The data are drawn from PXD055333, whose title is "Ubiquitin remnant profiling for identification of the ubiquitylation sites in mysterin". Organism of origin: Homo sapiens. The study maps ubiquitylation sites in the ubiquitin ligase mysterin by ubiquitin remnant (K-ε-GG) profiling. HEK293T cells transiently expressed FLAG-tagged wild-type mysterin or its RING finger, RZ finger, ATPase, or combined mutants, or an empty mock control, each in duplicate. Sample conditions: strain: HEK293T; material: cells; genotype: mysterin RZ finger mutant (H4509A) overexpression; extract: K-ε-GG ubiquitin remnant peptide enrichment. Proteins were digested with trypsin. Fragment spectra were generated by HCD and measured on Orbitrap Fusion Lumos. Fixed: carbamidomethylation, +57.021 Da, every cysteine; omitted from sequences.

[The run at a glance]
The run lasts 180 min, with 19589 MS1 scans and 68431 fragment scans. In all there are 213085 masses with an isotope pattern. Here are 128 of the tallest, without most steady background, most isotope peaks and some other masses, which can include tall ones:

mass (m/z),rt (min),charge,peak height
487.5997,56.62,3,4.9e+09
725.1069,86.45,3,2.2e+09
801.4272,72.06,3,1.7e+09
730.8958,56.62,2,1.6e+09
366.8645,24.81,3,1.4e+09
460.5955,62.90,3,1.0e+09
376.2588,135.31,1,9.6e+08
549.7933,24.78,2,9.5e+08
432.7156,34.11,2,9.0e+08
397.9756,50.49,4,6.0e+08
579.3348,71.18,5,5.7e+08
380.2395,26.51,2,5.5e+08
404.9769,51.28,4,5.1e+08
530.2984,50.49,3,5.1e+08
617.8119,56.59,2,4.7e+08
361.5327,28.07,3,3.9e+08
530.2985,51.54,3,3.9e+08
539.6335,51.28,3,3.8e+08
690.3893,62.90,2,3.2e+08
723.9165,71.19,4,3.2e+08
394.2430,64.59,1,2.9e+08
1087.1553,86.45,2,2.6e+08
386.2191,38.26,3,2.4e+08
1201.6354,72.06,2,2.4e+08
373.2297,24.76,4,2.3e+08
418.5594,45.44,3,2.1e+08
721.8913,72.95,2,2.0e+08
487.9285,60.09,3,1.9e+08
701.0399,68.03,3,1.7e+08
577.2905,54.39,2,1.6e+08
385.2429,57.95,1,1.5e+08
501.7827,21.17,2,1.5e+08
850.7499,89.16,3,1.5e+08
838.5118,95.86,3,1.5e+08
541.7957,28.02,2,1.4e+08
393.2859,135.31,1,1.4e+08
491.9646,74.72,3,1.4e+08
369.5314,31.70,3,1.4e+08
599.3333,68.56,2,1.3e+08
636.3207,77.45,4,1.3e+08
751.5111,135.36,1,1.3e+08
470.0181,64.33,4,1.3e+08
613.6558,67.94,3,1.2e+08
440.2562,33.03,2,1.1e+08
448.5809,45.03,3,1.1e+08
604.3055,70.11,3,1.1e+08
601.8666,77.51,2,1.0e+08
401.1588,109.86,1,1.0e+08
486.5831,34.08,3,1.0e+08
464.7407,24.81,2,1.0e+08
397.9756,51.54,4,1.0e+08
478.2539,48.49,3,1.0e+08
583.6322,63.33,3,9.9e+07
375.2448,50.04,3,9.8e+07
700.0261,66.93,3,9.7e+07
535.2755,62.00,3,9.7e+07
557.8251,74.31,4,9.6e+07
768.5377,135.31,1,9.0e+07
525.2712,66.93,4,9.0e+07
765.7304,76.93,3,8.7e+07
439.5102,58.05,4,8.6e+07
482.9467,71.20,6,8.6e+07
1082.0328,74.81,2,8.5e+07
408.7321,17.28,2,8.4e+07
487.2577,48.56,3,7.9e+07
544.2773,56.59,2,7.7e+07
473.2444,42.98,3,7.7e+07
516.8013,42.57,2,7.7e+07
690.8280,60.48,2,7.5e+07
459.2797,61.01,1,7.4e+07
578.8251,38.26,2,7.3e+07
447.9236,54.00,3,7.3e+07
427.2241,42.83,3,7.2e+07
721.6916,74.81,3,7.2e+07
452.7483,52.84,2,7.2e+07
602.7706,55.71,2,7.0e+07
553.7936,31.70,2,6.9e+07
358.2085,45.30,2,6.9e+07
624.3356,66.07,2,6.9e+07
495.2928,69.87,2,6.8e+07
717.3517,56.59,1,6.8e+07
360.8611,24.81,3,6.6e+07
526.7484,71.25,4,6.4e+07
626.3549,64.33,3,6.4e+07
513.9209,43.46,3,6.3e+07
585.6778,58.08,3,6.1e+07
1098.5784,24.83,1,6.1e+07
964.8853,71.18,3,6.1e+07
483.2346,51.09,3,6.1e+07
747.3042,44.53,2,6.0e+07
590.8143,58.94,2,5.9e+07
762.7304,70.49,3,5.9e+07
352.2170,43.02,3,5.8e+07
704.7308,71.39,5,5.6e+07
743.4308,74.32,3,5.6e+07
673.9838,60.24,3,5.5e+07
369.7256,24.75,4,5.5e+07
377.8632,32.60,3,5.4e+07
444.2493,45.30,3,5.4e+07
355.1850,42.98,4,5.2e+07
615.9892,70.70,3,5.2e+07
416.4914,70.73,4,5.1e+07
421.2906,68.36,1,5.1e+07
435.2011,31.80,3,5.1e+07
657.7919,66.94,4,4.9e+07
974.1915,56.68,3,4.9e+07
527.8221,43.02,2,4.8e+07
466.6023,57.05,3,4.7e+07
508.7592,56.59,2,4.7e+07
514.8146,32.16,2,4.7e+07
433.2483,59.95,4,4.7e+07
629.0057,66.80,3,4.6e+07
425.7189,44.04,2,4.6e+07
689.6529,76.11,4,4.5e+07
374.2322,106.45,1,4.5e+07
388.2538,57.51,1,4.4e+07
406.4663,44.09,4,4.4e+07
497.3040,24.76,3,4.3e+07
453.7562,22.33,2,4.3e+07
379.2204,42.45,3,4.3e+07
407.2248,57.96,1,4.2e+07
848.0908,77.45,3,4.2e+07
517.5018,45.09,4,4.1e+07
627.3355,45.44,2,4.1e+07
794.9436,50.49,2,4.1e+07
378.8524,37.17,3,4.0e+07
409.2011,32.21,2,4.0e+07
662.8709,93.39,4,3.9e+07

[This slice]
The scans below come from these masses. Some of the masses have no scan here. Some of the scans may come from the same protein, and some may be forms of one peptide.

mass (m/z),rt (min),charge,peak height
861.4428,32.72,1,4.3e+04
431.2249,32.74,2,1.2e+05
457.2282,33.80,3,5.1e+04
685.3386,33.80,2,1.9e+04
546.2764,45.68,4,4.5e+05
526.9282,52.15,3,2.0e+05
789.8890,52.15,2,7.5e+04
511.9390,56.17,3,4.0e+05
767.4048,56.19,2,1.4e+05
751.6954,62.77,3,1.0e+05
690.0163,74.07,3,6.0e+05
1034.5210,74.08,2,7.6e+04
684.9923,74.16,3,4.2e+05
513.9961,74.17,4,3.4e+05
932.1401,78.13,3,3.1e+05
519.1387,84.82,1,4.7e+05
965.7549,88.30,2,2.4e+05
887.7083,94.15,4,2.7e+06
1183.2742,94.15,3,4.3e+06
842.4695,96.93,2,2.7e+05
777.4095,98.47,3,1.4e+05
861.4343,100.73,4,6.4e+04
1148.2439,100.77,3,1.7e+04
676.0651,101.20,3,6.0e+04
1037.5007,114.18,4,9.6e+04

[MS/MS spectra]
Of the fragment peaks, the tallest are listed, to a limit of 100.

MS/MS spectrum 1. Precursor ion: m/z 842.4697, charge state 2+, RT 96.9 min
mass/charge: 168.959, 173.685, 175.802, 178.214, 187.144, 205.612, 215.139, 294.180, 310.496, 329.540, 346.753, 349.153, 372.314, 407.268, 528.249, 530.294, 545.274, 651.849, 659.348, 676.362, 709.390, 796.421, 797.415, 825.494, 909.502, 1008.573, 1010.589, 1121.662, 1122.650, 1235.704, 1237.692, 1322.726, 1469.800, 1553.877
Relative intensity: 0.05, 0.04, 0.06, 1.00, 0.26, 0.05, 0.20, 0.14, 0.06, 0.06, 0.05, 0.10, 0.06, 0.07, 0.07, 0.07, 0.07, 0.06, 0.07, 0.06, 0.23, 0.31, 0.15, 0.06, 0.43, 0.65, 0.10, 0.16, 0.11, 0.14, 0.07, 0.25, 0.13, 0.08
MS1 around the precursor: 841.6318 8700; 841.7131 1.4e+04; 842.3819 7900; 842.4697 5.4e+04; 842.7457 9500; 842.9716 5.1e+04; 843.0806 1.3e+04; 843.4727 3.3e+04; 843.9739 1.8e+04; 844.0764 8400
Assignments:
294.180	y2 +FK
407.268	y3 +L
709.390	y7
796.421	y8 +S
909.502	y9 +L
1008.573	y10 +V
1121.662	y11 +I
1235.704	y12 +N
1322.726	y13 +S
1469.800	y14 +F
215.139	b2 +TL
676.362	b6
545.274	b5-H2O
659.348	b6-NH3
187.144	a2
349.153	int. FSN
Match: TLFSNIVLSGGSTLFK (confidence 99%)

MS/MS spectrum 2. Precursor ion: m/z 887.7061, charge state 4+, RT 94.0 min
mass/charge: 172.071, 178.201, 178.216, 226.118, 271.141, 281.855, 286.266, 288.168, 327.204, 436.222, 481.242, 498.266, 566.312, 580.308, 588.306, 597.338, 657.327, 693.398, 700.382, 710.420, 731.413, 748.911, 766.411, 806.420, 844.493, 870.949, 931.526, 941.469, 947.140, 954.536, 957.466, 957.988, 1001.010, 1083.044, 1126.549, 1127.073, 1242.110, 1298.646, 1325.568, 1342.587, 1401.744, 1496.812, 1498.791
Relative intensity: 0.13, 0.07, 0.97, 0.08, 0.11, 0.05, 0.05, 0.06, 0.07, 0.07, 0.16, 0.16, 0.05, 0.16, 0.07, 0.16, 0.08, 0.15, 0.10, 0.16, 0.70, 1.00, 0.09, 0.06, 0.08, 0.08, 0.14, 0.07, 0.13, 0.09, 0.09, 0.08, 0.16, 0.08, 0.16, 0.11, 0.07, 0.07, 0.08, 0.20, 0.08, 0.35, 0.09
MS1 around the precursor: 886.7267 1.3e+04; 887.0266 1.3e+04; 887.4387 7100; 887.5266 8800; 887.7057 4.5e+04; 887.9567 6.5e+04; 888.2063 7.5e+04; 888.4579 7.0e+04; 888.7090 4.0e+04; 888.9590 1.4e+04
Assignments:
731.413	y6
844.493	y7 +I
931.526	y8 +S
700.382	y11 2+ +PEK(gg)
1496.812	y12 +P
748.911	y12 2+
806.420	y13 2+ +D
957.466	y16 2+ +SSQ
1001.010	y17 2+ +S
172.071	b2 +GN
271.141	b3 +V
498.266	b5 +QV
597.338	b6 +V
710.420	b7 +I
954.536	b9 +PF
481.242	b5-NH3
580.308	b6-NH3
693.398	b7-NH3
327.204	int. VQV
588.306	int. PFLTE
766.411	int. PPEK(gg)SI
Match: GNVQVVIPFLTESYSSSQDPPEK(gg)SIPICTLK (confidence 90%)

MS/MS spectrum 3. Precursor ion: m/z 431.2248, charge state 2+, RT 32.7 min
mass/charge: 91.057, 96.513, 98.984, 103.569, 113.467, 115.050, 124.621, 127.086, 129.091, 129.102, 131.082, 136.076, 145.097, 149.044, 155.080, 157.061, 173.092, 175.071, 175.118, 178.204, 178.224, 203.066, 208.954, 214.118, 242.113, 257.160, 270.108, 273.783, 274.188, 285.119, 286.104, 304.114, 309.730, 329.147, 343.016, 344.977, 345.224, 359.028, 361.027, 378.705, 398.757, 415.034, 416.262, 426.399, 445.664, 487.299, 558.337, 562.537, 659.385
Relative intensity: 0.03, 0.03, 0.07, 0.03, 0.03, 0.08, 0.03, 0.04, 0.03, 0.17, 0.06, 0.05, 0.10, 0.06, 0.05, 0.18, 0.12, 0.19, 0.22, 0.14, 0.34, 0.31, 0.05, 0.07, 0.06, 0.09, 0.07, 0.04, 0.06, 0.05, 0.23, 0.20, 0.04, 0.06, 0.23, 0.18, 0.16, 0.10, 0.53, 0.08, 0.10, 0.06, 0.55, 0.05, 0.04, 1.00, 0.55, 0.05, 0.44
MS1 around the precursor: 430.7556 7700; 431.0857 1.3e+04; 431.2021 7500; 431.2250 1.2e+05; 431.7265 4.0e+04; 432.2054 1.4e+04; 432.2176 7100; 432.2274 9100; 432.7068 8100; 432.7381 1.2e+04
Assignments:
175.118	y1 +R
274.188	y2 +V
345.224	y3 +A
416.262	y4 +A
487.299	y5 +A
558.337	y6 +A
659.385	y7 +T
203.066	b2 +SD
304.114	b3 +T
257.160	y2-NH3
378.705	y8-H2O 2+
286.104	b3-H2O
175.071	a2
145.097	int. TA-CO
155.080	int. TA-H2O
173.092	int. TA
214.118	int. AAA
Match: SDTAAAAVR (confidence 99%)

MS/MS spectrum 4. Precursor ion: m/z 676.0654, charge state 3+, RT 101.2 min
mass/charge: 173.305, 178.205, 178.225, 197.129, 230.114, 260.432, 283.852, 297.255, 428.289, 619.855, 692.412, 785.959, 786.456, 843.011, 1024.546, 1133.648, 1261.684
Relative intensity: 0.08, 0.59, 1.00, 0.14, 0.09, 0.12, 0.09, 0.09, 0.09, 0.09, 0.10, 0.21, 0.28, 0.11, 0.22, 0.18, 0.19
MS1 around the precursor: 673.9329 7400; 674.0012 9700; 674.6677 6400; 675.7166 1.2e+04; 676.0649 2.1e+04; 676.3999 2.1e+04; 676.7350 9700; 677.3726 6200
Assignments:
1133.648	y8
1261.684	y9 +Q
785.959	y12 2+ +PVI
230.114	b3 +AGT
786.456	y12 2+ 13C
Match: AGTLLPVIQFLQK(gg)SIQR (confidence 90%)

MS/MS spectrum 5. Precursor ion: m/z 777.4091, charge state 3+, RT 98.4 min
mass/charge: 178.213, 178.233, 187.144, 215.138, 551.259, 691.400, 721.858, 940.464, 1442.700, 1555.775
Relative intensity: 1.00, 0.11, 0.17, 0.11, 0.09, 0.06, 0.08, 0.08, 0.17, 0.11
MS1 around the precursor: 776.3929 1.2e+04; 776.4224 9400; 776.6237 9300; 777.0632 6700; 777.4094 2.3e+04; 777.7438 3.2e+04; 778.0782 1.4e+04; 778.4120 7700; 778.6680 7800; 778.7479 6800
Compared with scan 1, the neutral mass is about 646.28 Da heavier. Recurring here: scan 1's b2. Shifted by that mass: scan 1's y2 to 940.464 (y7 here), y8 to 1442.700 (y13 here), y9 to 1555.775 (y14 here).
Assignments:
551.259	y5
940.464	y7 +FK(gg)
1442.700	y13
721.858	y13 2+
1555.775	y14 +L
215.138	b2 +TL
187.144	a2
Match: TLFSNIVLSGGSTLFK(gg)GFGDR (confidence 90%)

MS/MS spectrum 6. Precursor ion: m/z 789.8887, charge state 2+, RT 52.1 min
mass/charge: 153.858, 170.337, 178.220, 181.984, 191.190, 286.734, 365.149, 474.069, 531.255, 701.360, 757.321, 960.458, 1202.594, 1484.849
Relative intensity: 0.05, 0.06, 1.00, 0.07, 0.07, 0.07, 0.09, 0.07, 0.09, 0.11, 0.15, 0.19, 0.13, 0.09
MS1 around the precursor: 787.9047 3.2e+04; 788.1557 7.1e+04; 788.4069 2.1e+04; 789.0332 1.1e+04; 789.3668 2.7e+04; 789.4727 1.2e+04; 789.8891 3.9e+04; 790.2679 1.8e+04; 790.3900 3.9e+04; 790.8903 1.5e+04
Assignments:
531.255	y5
701.360	y7 +GL
960.458	y9 +CV
1202.594	y10 +K(gg)
Match: YNVK(gg)CVGLSPDGR (confidence 90%)

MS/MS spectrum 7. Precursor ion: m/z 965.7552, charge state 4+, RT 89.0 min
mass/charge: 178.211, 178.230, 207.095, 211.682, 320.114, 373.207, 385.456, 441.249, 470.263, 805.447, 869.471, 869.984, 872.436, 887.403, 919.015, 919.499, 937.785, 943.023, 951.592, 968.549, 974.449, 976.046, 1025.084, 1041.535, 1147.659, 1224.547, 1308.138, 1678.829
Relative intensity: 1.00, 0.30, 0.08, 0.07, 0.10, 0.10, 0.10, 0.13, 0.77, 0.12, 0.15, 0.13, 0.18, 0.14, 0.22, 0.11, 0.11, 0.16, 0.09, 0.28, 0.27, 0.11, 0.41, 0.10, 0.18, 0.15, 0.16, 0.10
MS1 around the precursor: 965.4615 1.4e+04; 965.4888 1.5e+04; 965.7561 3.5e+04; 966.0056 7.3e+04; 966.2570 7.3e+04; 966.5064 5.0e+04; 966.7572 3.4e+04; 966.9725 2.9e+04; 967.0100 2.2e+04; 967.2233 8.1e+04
Assignments:
373.207	y3 +PEK
470.263	y4 +P
887.403	y8
974.449	y9 +S
1224.547	y11 +SY
805.447	b15 2+
869.471	b16 2+ +Q
919.015	b17 2+ +V
968.549	b18 2+ +V
1025.084	b19 2+ +I
441.249	int. NVQV
Match: KPLLESGTLGTK(gg)GNVQVVIPFLTESYSSSQDPPEK (confidence 50%) or K(gg)PLLESGTLGTKGNVQVVIPFLTESYSSSQDPPEK (confidence 40%)
These differ only in where the modification sits.

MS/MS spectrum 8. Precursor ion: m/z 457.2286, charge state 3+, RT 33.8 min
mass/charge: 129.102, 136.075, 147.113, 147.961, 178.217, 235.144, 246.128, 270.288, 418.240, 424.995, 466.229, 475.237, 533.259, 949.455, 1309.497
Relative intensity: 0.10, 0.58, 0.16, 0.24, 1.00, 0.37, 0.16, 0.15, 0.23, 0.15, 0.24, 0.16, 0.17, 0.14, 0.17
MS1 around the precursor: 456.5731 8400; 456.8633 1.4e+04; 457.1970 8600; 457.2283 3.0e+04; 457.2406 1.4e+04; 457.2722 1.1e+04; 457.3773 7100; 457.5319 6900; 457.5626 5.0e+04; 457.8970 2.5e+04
Assignments:
418.240	y4
533.259	y5 +D
949.455	y8 +SSK(gg)
475.237	y8 2+
466.229	y8-H2O 2+
235.144	a2
136.075	immonium Y
Match: YVASSSK(gg)DGSVR (confidence 90%)

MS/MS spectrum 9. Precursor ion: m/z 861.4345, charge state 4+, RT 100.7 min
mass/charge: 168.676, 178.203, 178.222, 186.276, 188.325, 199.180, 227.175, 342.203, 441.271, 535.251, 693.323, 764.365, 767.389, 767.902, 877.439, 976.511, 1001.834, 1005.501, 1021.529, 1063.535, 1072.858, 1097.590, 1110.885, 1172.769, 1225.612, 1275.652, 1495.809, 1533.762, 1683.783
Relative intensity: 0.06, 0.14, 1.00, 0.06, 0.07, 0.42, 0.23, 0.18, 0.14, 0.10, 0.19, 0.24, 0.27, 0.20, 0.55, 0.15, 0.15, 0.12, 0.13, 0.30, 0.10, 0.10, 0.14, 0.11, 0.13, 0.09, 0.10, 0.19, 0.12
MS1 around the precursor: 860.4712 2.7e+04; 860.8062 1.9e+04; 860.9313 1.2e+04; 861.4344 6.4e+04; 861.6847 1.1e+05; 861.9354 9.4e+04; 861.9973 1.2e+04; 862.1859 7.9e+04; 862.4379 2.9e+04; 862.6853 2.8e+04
Assignments:
535.251	y4
693.323	y6 +SA
764.365	y7 +A
877.439	y8 +L
976.511	y9 +V
1063.535	y10 +S
1533.762	y13 +PMK(gg)
767.389	y13 2+
1072.858	y29 3+
227.175	b2 +LL
342.203	b3 +D
441.271	b4 +V
1021.529	b10
199.180	a2
Match: LLDVLSGHEGPISGLCFNPMK(gg)SVLASASWDK (confidence 90%)

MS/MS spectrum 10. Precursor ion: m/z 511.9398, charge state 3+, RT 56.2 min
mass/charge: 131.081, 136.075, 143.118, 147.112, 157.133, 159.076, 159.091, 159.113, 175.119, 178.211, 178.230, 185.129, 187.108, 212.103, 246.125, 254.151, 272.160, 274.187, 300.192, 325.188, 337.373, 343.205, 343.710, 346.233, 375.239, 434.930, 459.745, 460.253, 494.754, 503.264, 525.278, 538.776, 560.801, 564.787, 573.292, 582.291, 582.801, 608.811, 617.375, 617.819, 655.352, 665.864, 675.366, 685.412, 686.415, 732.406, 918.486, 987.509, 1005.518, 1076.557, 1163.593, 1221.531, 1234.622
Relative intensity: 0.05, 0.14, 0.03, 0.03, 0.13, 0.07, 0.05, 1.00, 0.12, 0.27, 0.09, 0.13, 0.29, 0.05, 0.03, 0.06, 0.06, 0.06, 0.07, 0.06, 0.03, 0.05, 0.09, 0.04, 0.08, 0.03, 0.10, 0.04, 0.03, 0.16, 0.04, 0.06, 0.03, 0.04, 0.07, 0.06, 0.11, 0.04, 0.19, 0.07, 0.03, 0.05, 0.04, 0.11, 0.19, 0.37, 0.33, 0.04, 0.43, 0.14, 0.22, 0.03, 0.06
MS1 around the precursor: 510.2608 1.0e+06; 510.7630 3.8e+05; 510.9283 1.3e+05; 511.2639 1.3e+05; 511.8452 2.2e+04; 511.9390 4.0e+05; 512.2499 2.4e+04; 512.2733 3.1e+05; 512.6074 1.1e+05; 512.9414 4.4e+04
Assignments:
175.119	y1 +R
274.187	y2 +V
375.239	y3 +T
617.375	y4 +K(gg)
732.406	y5 +D
918.486	y6 +W
459.745	y6 2+
1005.518	y7 +S
503.264	y7 2+
1076.557	y8 +A
538.776	y8 2+
1163.593	y9 +S
582.291	y9 2+
1234.622	y10 +A
617.819	y10 2+
187.108	b2 +SV
300.192	b3 +L
987.509	y7-H2O
494.754	y7-NH3 2+
573.292	y9-H2O 2+
608.811	y10-H2O 2+
159.113	a2
131.081	int. AS-CO
157.133	int. LA-CO
159.076	int. AS
185.129	int. LA
254.151	int. LAS-H2O
272.160	int. LAS
159.091	immonium W
Match: SVLASASWDK(gg)TVR (confidence 99%)

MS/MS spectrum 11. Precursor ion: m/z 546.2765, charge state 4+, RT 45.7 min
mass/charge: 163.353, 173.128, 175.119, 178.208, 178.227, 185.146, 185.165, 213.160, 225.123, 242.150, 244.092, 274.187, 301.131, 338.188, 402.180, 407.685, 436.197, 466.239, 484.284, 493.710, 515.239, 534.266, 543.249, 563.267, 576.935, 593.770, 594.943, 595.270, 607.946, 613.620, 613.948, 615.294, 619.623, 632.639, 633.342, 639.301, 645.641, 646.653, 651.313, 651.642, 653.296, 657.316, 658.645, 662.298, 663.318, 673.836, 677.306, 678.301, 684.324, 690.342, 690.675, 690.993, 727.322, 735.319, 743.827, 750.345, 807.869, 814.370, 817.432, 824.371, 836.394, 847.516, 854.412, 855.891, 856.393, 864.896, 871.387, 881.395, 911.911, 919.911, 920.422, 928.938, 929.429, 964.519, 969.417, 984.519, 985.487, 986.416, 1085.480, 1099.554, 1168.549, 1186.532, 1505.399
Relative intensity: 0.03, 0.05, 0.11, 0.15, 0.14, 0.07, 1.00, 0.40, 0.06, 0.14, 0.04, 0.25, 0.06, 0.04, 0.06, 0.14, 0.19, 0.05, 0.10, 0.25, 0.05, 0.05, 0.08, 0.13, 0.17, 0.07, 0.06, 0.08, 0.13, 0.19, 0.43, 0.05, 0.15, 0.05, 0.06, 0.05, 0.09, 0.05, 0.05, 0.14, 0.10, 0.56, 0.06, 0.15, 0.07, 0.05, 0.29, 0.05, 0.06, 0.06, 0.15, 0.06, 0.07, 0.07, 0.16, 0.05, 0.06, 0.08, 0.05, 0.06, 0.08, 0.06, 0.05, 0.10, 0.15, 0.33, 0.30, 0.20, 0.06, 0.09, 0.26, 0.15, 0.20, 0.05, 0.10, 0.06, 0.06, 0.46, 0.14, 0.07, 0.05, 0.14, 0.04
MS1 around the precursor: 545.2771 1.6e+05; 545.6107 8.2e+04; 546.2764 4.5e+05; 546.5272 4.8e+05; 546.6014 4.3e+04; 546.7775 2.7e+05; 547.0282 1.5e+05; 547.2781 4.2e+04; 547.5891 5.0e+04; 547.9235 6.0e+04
Assignments:
175.119	y1 +R
274.187	y2 +V
534.266	y4 +ME
985.487	y17 2+
657.316	y17 3+
690.342	y18 3+ +V
213.160	b2 +LV
615.294	b6
1099.554	b11
824.371	y7-NH3
185.165	a2
Match: LVESADTPKASK(gg)GSYMEVR (confidence 65%) or LVESADTPK(gg)ASKGSYMEVR (confidence 25%)
These differ only in where the modification sits.

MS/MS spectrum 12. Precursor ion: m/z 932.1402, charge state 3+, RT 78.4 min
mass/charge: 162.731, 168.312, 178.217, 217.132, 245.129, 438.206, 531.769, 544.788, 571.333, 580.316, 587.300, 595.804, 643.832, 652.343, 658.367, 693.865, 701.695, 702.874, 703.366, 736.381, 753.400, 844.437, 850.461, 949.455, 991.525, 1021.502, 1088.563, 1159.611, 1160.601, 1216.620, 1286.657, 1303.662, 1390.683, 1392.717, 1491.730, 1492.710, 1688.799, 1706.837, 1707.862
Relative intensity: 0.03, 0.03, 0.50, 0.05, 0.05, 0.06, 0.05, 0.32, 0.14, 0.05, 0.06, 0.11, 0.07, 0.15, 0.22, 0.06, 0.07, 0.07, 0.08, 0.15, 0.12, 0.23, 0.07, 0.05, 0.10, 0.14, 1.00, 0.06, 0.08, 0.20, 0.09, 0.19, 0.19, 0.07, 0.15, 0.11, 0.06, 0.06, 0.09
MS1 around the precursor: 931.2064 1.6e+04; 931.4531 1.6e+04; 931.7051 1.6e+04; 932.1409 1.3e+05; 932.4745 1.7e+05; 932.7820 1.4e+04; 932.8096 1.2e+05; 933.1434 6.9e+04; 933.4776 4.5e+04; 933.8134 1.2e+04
Assignments:
571.333	y4
658.367	y5 +S
844.437	y6 +W
991.525	y7 +F
1088.563	y8 +P
544.788	y8 2+
1159.611	y9 +A
580.316	y9 2+
1216.620	y10 +G
1390.683	y12 +SS
1021.502	y18 2+
753.400	b6
850.461	b7 +P
531.769	b9 2+ +PD
595.804	b10 2+ +Q
1303.662	b11 +L
652.343	b11 2+
702.874	b12 2+ +T
1491.730	b13 +S
1706.837	b16 +SGA
736.381	b6-NH3
1286.657	b11-NH3
643.832	b11-NH3 2+
693.865	b12-H2O 2+
217.132	int. FP-CO
245.129	int. FP
Match: QLLHNFPPDQLTSSGAPFWSGPK(gg)R (confidence 99%)

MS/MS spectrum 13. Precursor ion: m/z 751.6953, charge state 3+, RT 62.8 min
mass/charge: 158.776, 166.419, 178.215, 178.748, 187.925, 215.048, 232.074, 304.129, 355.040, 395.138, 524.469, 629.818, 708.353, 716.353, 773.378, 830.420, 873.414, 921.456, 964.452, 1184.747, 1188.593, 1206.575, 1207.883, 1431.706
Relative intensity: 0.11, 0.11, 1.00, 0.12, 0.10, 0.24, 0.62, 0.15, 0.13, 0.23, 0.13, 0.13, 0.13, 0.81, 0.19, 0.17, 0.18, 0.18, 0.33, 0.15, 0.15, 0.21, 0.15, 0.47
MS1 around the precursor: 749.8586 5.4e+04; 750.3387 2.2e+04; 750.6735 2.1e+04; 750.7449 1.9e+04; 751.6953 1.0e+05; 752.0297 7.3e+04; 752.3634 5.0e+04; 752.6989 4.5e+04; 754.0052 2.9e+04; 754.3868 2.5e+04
Assignments:
964.452	y8
1206.575	y9 +K(gg)
1431.706	y11 +PQ
716.353	y11 2+
773.378	y12 2+ +N
232.074	b2 +AC
395.138	b3 +Y
1188.593	y9-H2O
921.456	y15-NH3 2+
Match: ACYLSINPQK(gg)DETLETEK (confidence 85%)

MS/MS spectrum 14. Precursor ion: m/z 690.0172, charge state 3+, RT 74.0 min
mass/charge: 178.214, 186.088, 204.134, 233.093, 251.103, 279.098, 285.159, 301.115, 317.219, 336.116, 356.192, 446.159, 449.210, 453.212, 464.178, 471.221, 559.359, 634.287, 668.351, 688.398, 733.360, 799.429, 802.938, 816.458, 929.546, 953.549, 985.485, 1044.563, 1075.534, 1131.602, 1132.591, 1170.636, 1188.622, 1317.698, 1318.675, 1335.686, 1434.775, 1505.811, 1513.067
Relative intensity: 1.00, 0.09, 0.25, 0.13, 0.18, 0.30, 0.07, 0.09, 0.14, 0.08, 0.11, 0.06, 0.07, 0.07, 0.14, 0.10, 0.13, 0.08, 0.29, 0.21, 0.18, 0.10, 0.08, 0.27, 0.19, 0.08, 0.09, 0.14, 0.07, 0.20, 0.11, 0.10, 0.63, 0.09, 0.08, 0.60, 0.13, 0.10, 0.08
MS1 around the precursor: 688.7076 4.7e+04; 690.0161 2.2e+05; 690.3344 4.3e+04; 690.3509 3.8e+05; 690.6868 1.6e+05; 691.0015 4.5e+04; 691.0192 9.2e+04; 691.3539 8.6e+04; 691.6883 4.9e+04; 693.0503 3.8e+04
Assignments:
204.134	y2 +GK
317.219	y3 +L
559.359	y4 +K(gg)
688.398	y5 +E
816.458	y6 +Q
929.546	y7 +L
1044.563	y8 +D
1131.602	y9 +S
1188.622	y10 +G
1335.686	y11 +F
668.351	y11 2+
1434.775	y12 +V
1505.811	y13 +A
802.938	y14 2+ +V
279.098	b2 +YD
336.116	b3 +G
464.178	b4 +Q
634.287	b6 +VA
733.360	b7 +V
799.429	y6-NH3
1317.698	y11-H2O
1318.675	y11-NH3
446.159	b4-H2O
251.103	a2
186.088	int. GQ
285.159	int. GQV
301.115	int. DGQ
356.192	int. GQVA
Match: YDGQVAVFGSDLQEK(gg)LGK (confidence 99%)

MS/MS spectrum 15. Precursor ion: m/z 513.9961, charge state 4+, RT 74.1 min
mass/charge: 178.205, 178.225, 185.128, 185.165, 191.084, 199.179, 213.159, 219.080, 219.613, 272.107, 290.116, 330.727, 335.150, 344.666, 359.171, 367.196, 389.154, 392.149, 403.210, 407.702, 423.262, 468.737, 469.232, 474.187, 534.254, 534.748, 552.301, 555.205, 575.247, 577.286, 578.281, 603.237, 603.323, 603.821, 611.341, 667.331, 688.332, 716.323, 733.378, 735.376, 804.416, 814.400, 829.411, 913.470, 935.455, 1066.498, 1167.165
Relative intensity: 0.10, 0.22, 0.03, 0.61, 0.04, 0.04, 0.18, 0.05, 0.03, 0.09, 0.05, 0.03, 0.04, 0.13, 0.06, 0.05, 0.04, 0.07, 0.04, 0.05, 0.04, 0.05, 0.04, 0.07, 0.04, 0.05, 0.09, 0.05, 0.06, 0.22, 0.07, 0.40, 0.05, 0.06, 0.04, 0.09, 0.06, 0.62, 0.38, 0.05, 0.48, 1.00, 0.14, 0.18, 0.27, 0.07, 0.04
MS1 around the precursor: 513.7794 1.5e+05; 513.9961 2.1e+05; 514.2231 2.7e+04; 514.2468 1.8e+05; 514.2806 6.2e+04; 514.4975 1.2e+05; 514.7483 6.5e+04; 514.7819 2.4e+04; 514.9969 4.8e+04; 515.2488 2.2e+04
Assignments:
335.150	y2 +CR
577.286	y3 +K(gg)
733.378	y5 +GV
367.196	y5 2+
804.416	y6 +A
935.455	y7 +M
1066.498	y8 +M
359.171	b3 +DSR
603.237	b5 +DE
716.323	b6 +L
829.411	b7 +L
575.247	a5
688.332	a6
185.128	int. LA
191.084	int. SM-CO
219.080	int. SM
272.107	int. ASM-H2O
290.116	int. ASM
Match: DSRDELLASMMAGVK(gg)CR (confidence 99%)

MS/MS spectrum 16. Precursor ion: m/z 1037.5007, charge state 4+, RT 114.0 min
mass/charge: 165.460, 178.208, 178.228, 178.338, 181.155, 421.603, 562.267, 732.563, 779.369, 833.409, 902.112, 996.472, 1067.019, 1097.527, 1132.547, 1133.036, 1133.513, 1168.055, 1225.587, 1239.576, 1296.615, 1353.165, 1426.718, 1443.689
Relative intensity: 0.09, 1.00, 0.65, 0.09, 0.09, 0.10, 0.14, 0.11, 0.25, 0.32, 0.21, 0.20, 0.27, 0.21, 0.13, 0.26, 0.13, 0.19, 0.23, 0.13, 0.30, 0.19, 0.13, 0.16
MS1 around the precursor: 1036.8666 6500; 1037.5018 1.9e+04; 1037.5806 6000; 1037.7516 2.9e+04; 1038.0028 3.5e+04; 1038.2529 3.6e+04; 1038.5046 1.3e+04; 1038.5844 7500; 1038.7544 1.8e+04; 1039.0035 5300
Assignments:
562.267	y5
833.409	y8 +GLT
996.472	y9 +Y
1097.527	y10 +T
1225.587	y11 +Q
1296.615	y12 +A
1443.689	y13 +F
1426.718	y26 2+
1067.019	b18 2+
1132.547	b19 2+ +M
1168.055	b20 2+ +A
902.112	b24 3+
Match: CPHPLTFDVNNPLHLDYVMAAANLFAQTYGLTGSQDR (confidence 90%)

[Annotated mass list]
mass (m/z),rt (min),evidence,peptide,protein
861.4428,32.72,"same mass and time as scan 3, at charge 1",SDTAAAAVR,UBA1
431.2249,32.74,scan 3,SDTAAAAVR,UBA1
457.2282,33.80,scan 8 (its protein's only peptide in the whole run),YVASSSK(gg)DGSVR,NLE1 (rests on one peptide)
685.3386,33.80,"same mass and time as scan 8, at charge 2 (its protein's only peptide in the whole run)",YVASSSK(gg)DGSVR,NLE1 (rests on one peptide)
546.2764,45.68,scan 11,LVESADTPKASK(gg)GSYMEVR (site uncertain),ELFN1
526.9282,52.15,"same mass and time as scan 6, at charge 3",YNVK(gg)CVGLSPDGR,PWP2
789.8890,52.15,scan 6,YNVK(gg)CVGLSPDGR,PWP2
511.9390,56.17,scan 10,SVLASASWDK(gg)TVR,PWP2
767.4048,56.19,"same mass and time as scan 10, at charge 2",SVLASASWDK(gg)TVR,PWP2
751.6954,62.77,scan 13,ACYLSINPQK(gg)DETLETEK,ACTR1A
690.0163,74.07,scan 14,YDGQVAVFGSDLQEK(gg)LGK,UBA1
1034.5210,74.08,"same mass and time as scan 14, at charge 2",YDGQVAVFGSDLQEK(gg)LGK,UBA1
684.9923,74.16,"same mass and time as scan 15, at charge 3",DSRDELLASMMAGVK(gg)CR,TELO2
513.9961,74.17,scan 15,DSRDELLASMMAGVK(gg)CR,TELO2
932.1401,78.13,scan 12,QLLHNFPPDQLTSSGAPFWSGPK(gg)R,UBA1
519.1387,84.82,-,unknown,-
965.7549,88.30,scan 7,KPLLESGTLGTK(gg)GNVQVVIPFLTESYSSSQDPPEK (site uncertain),UBA1
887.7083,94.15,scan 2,GNVQVVIPFLTESYSSSQDPPEK(gg)SIPICTLK,UBA1
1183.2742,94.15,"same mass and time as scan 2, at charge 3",GNVQVVIPFLTESYSSSQDPPEK(gg)SIPICTLK,UBA1
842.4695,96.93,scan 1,TLFSNIVLSGGSTLFK,ACTR1A
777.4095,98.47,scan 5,TLFSNIVLSGGSTLFK(gg)GFGDR,ACTR1A
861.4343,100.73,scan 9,LLDVLSGHEGPISGLCFNPMK(gg)SVLASASWDK,PWP2
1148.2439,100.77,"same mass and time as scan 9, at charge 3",LLDVLSGHEGPISGLCFNPMK(gg)SVLASASWDK,PWP2
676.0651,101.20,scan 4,AGTLLPVIQFLQK(gg)SIQR,PWP2
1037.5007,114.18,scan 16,CPHPLTFDVNNPLHLDYVMAAANLFAQTYGLTGSQDR,UBA1

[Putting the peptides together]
- Scans 1, 5 and 13: 3 peptides of Alpha-centractin (ACTR1A, P61163). These scans cover residues 221-238 and 293-313 of its 376 residues.
- Scans 2, 3, 7, 12, 14 and 16: 6 peptides of Ubiquitin-like modifier-activating enzyme 1 (UBA1, P22314). These scans cover residues 451-468, 529-537, 593-635 and 724-784 of its 1058 residues.
- Scans 4, 6, 9 and 10: 4 peptides of Periodic tryptophan protein 2 homolog (PWP2, Q15269). These scans cover residues 56-68, 493-526 and 838-854 of its 919 residues.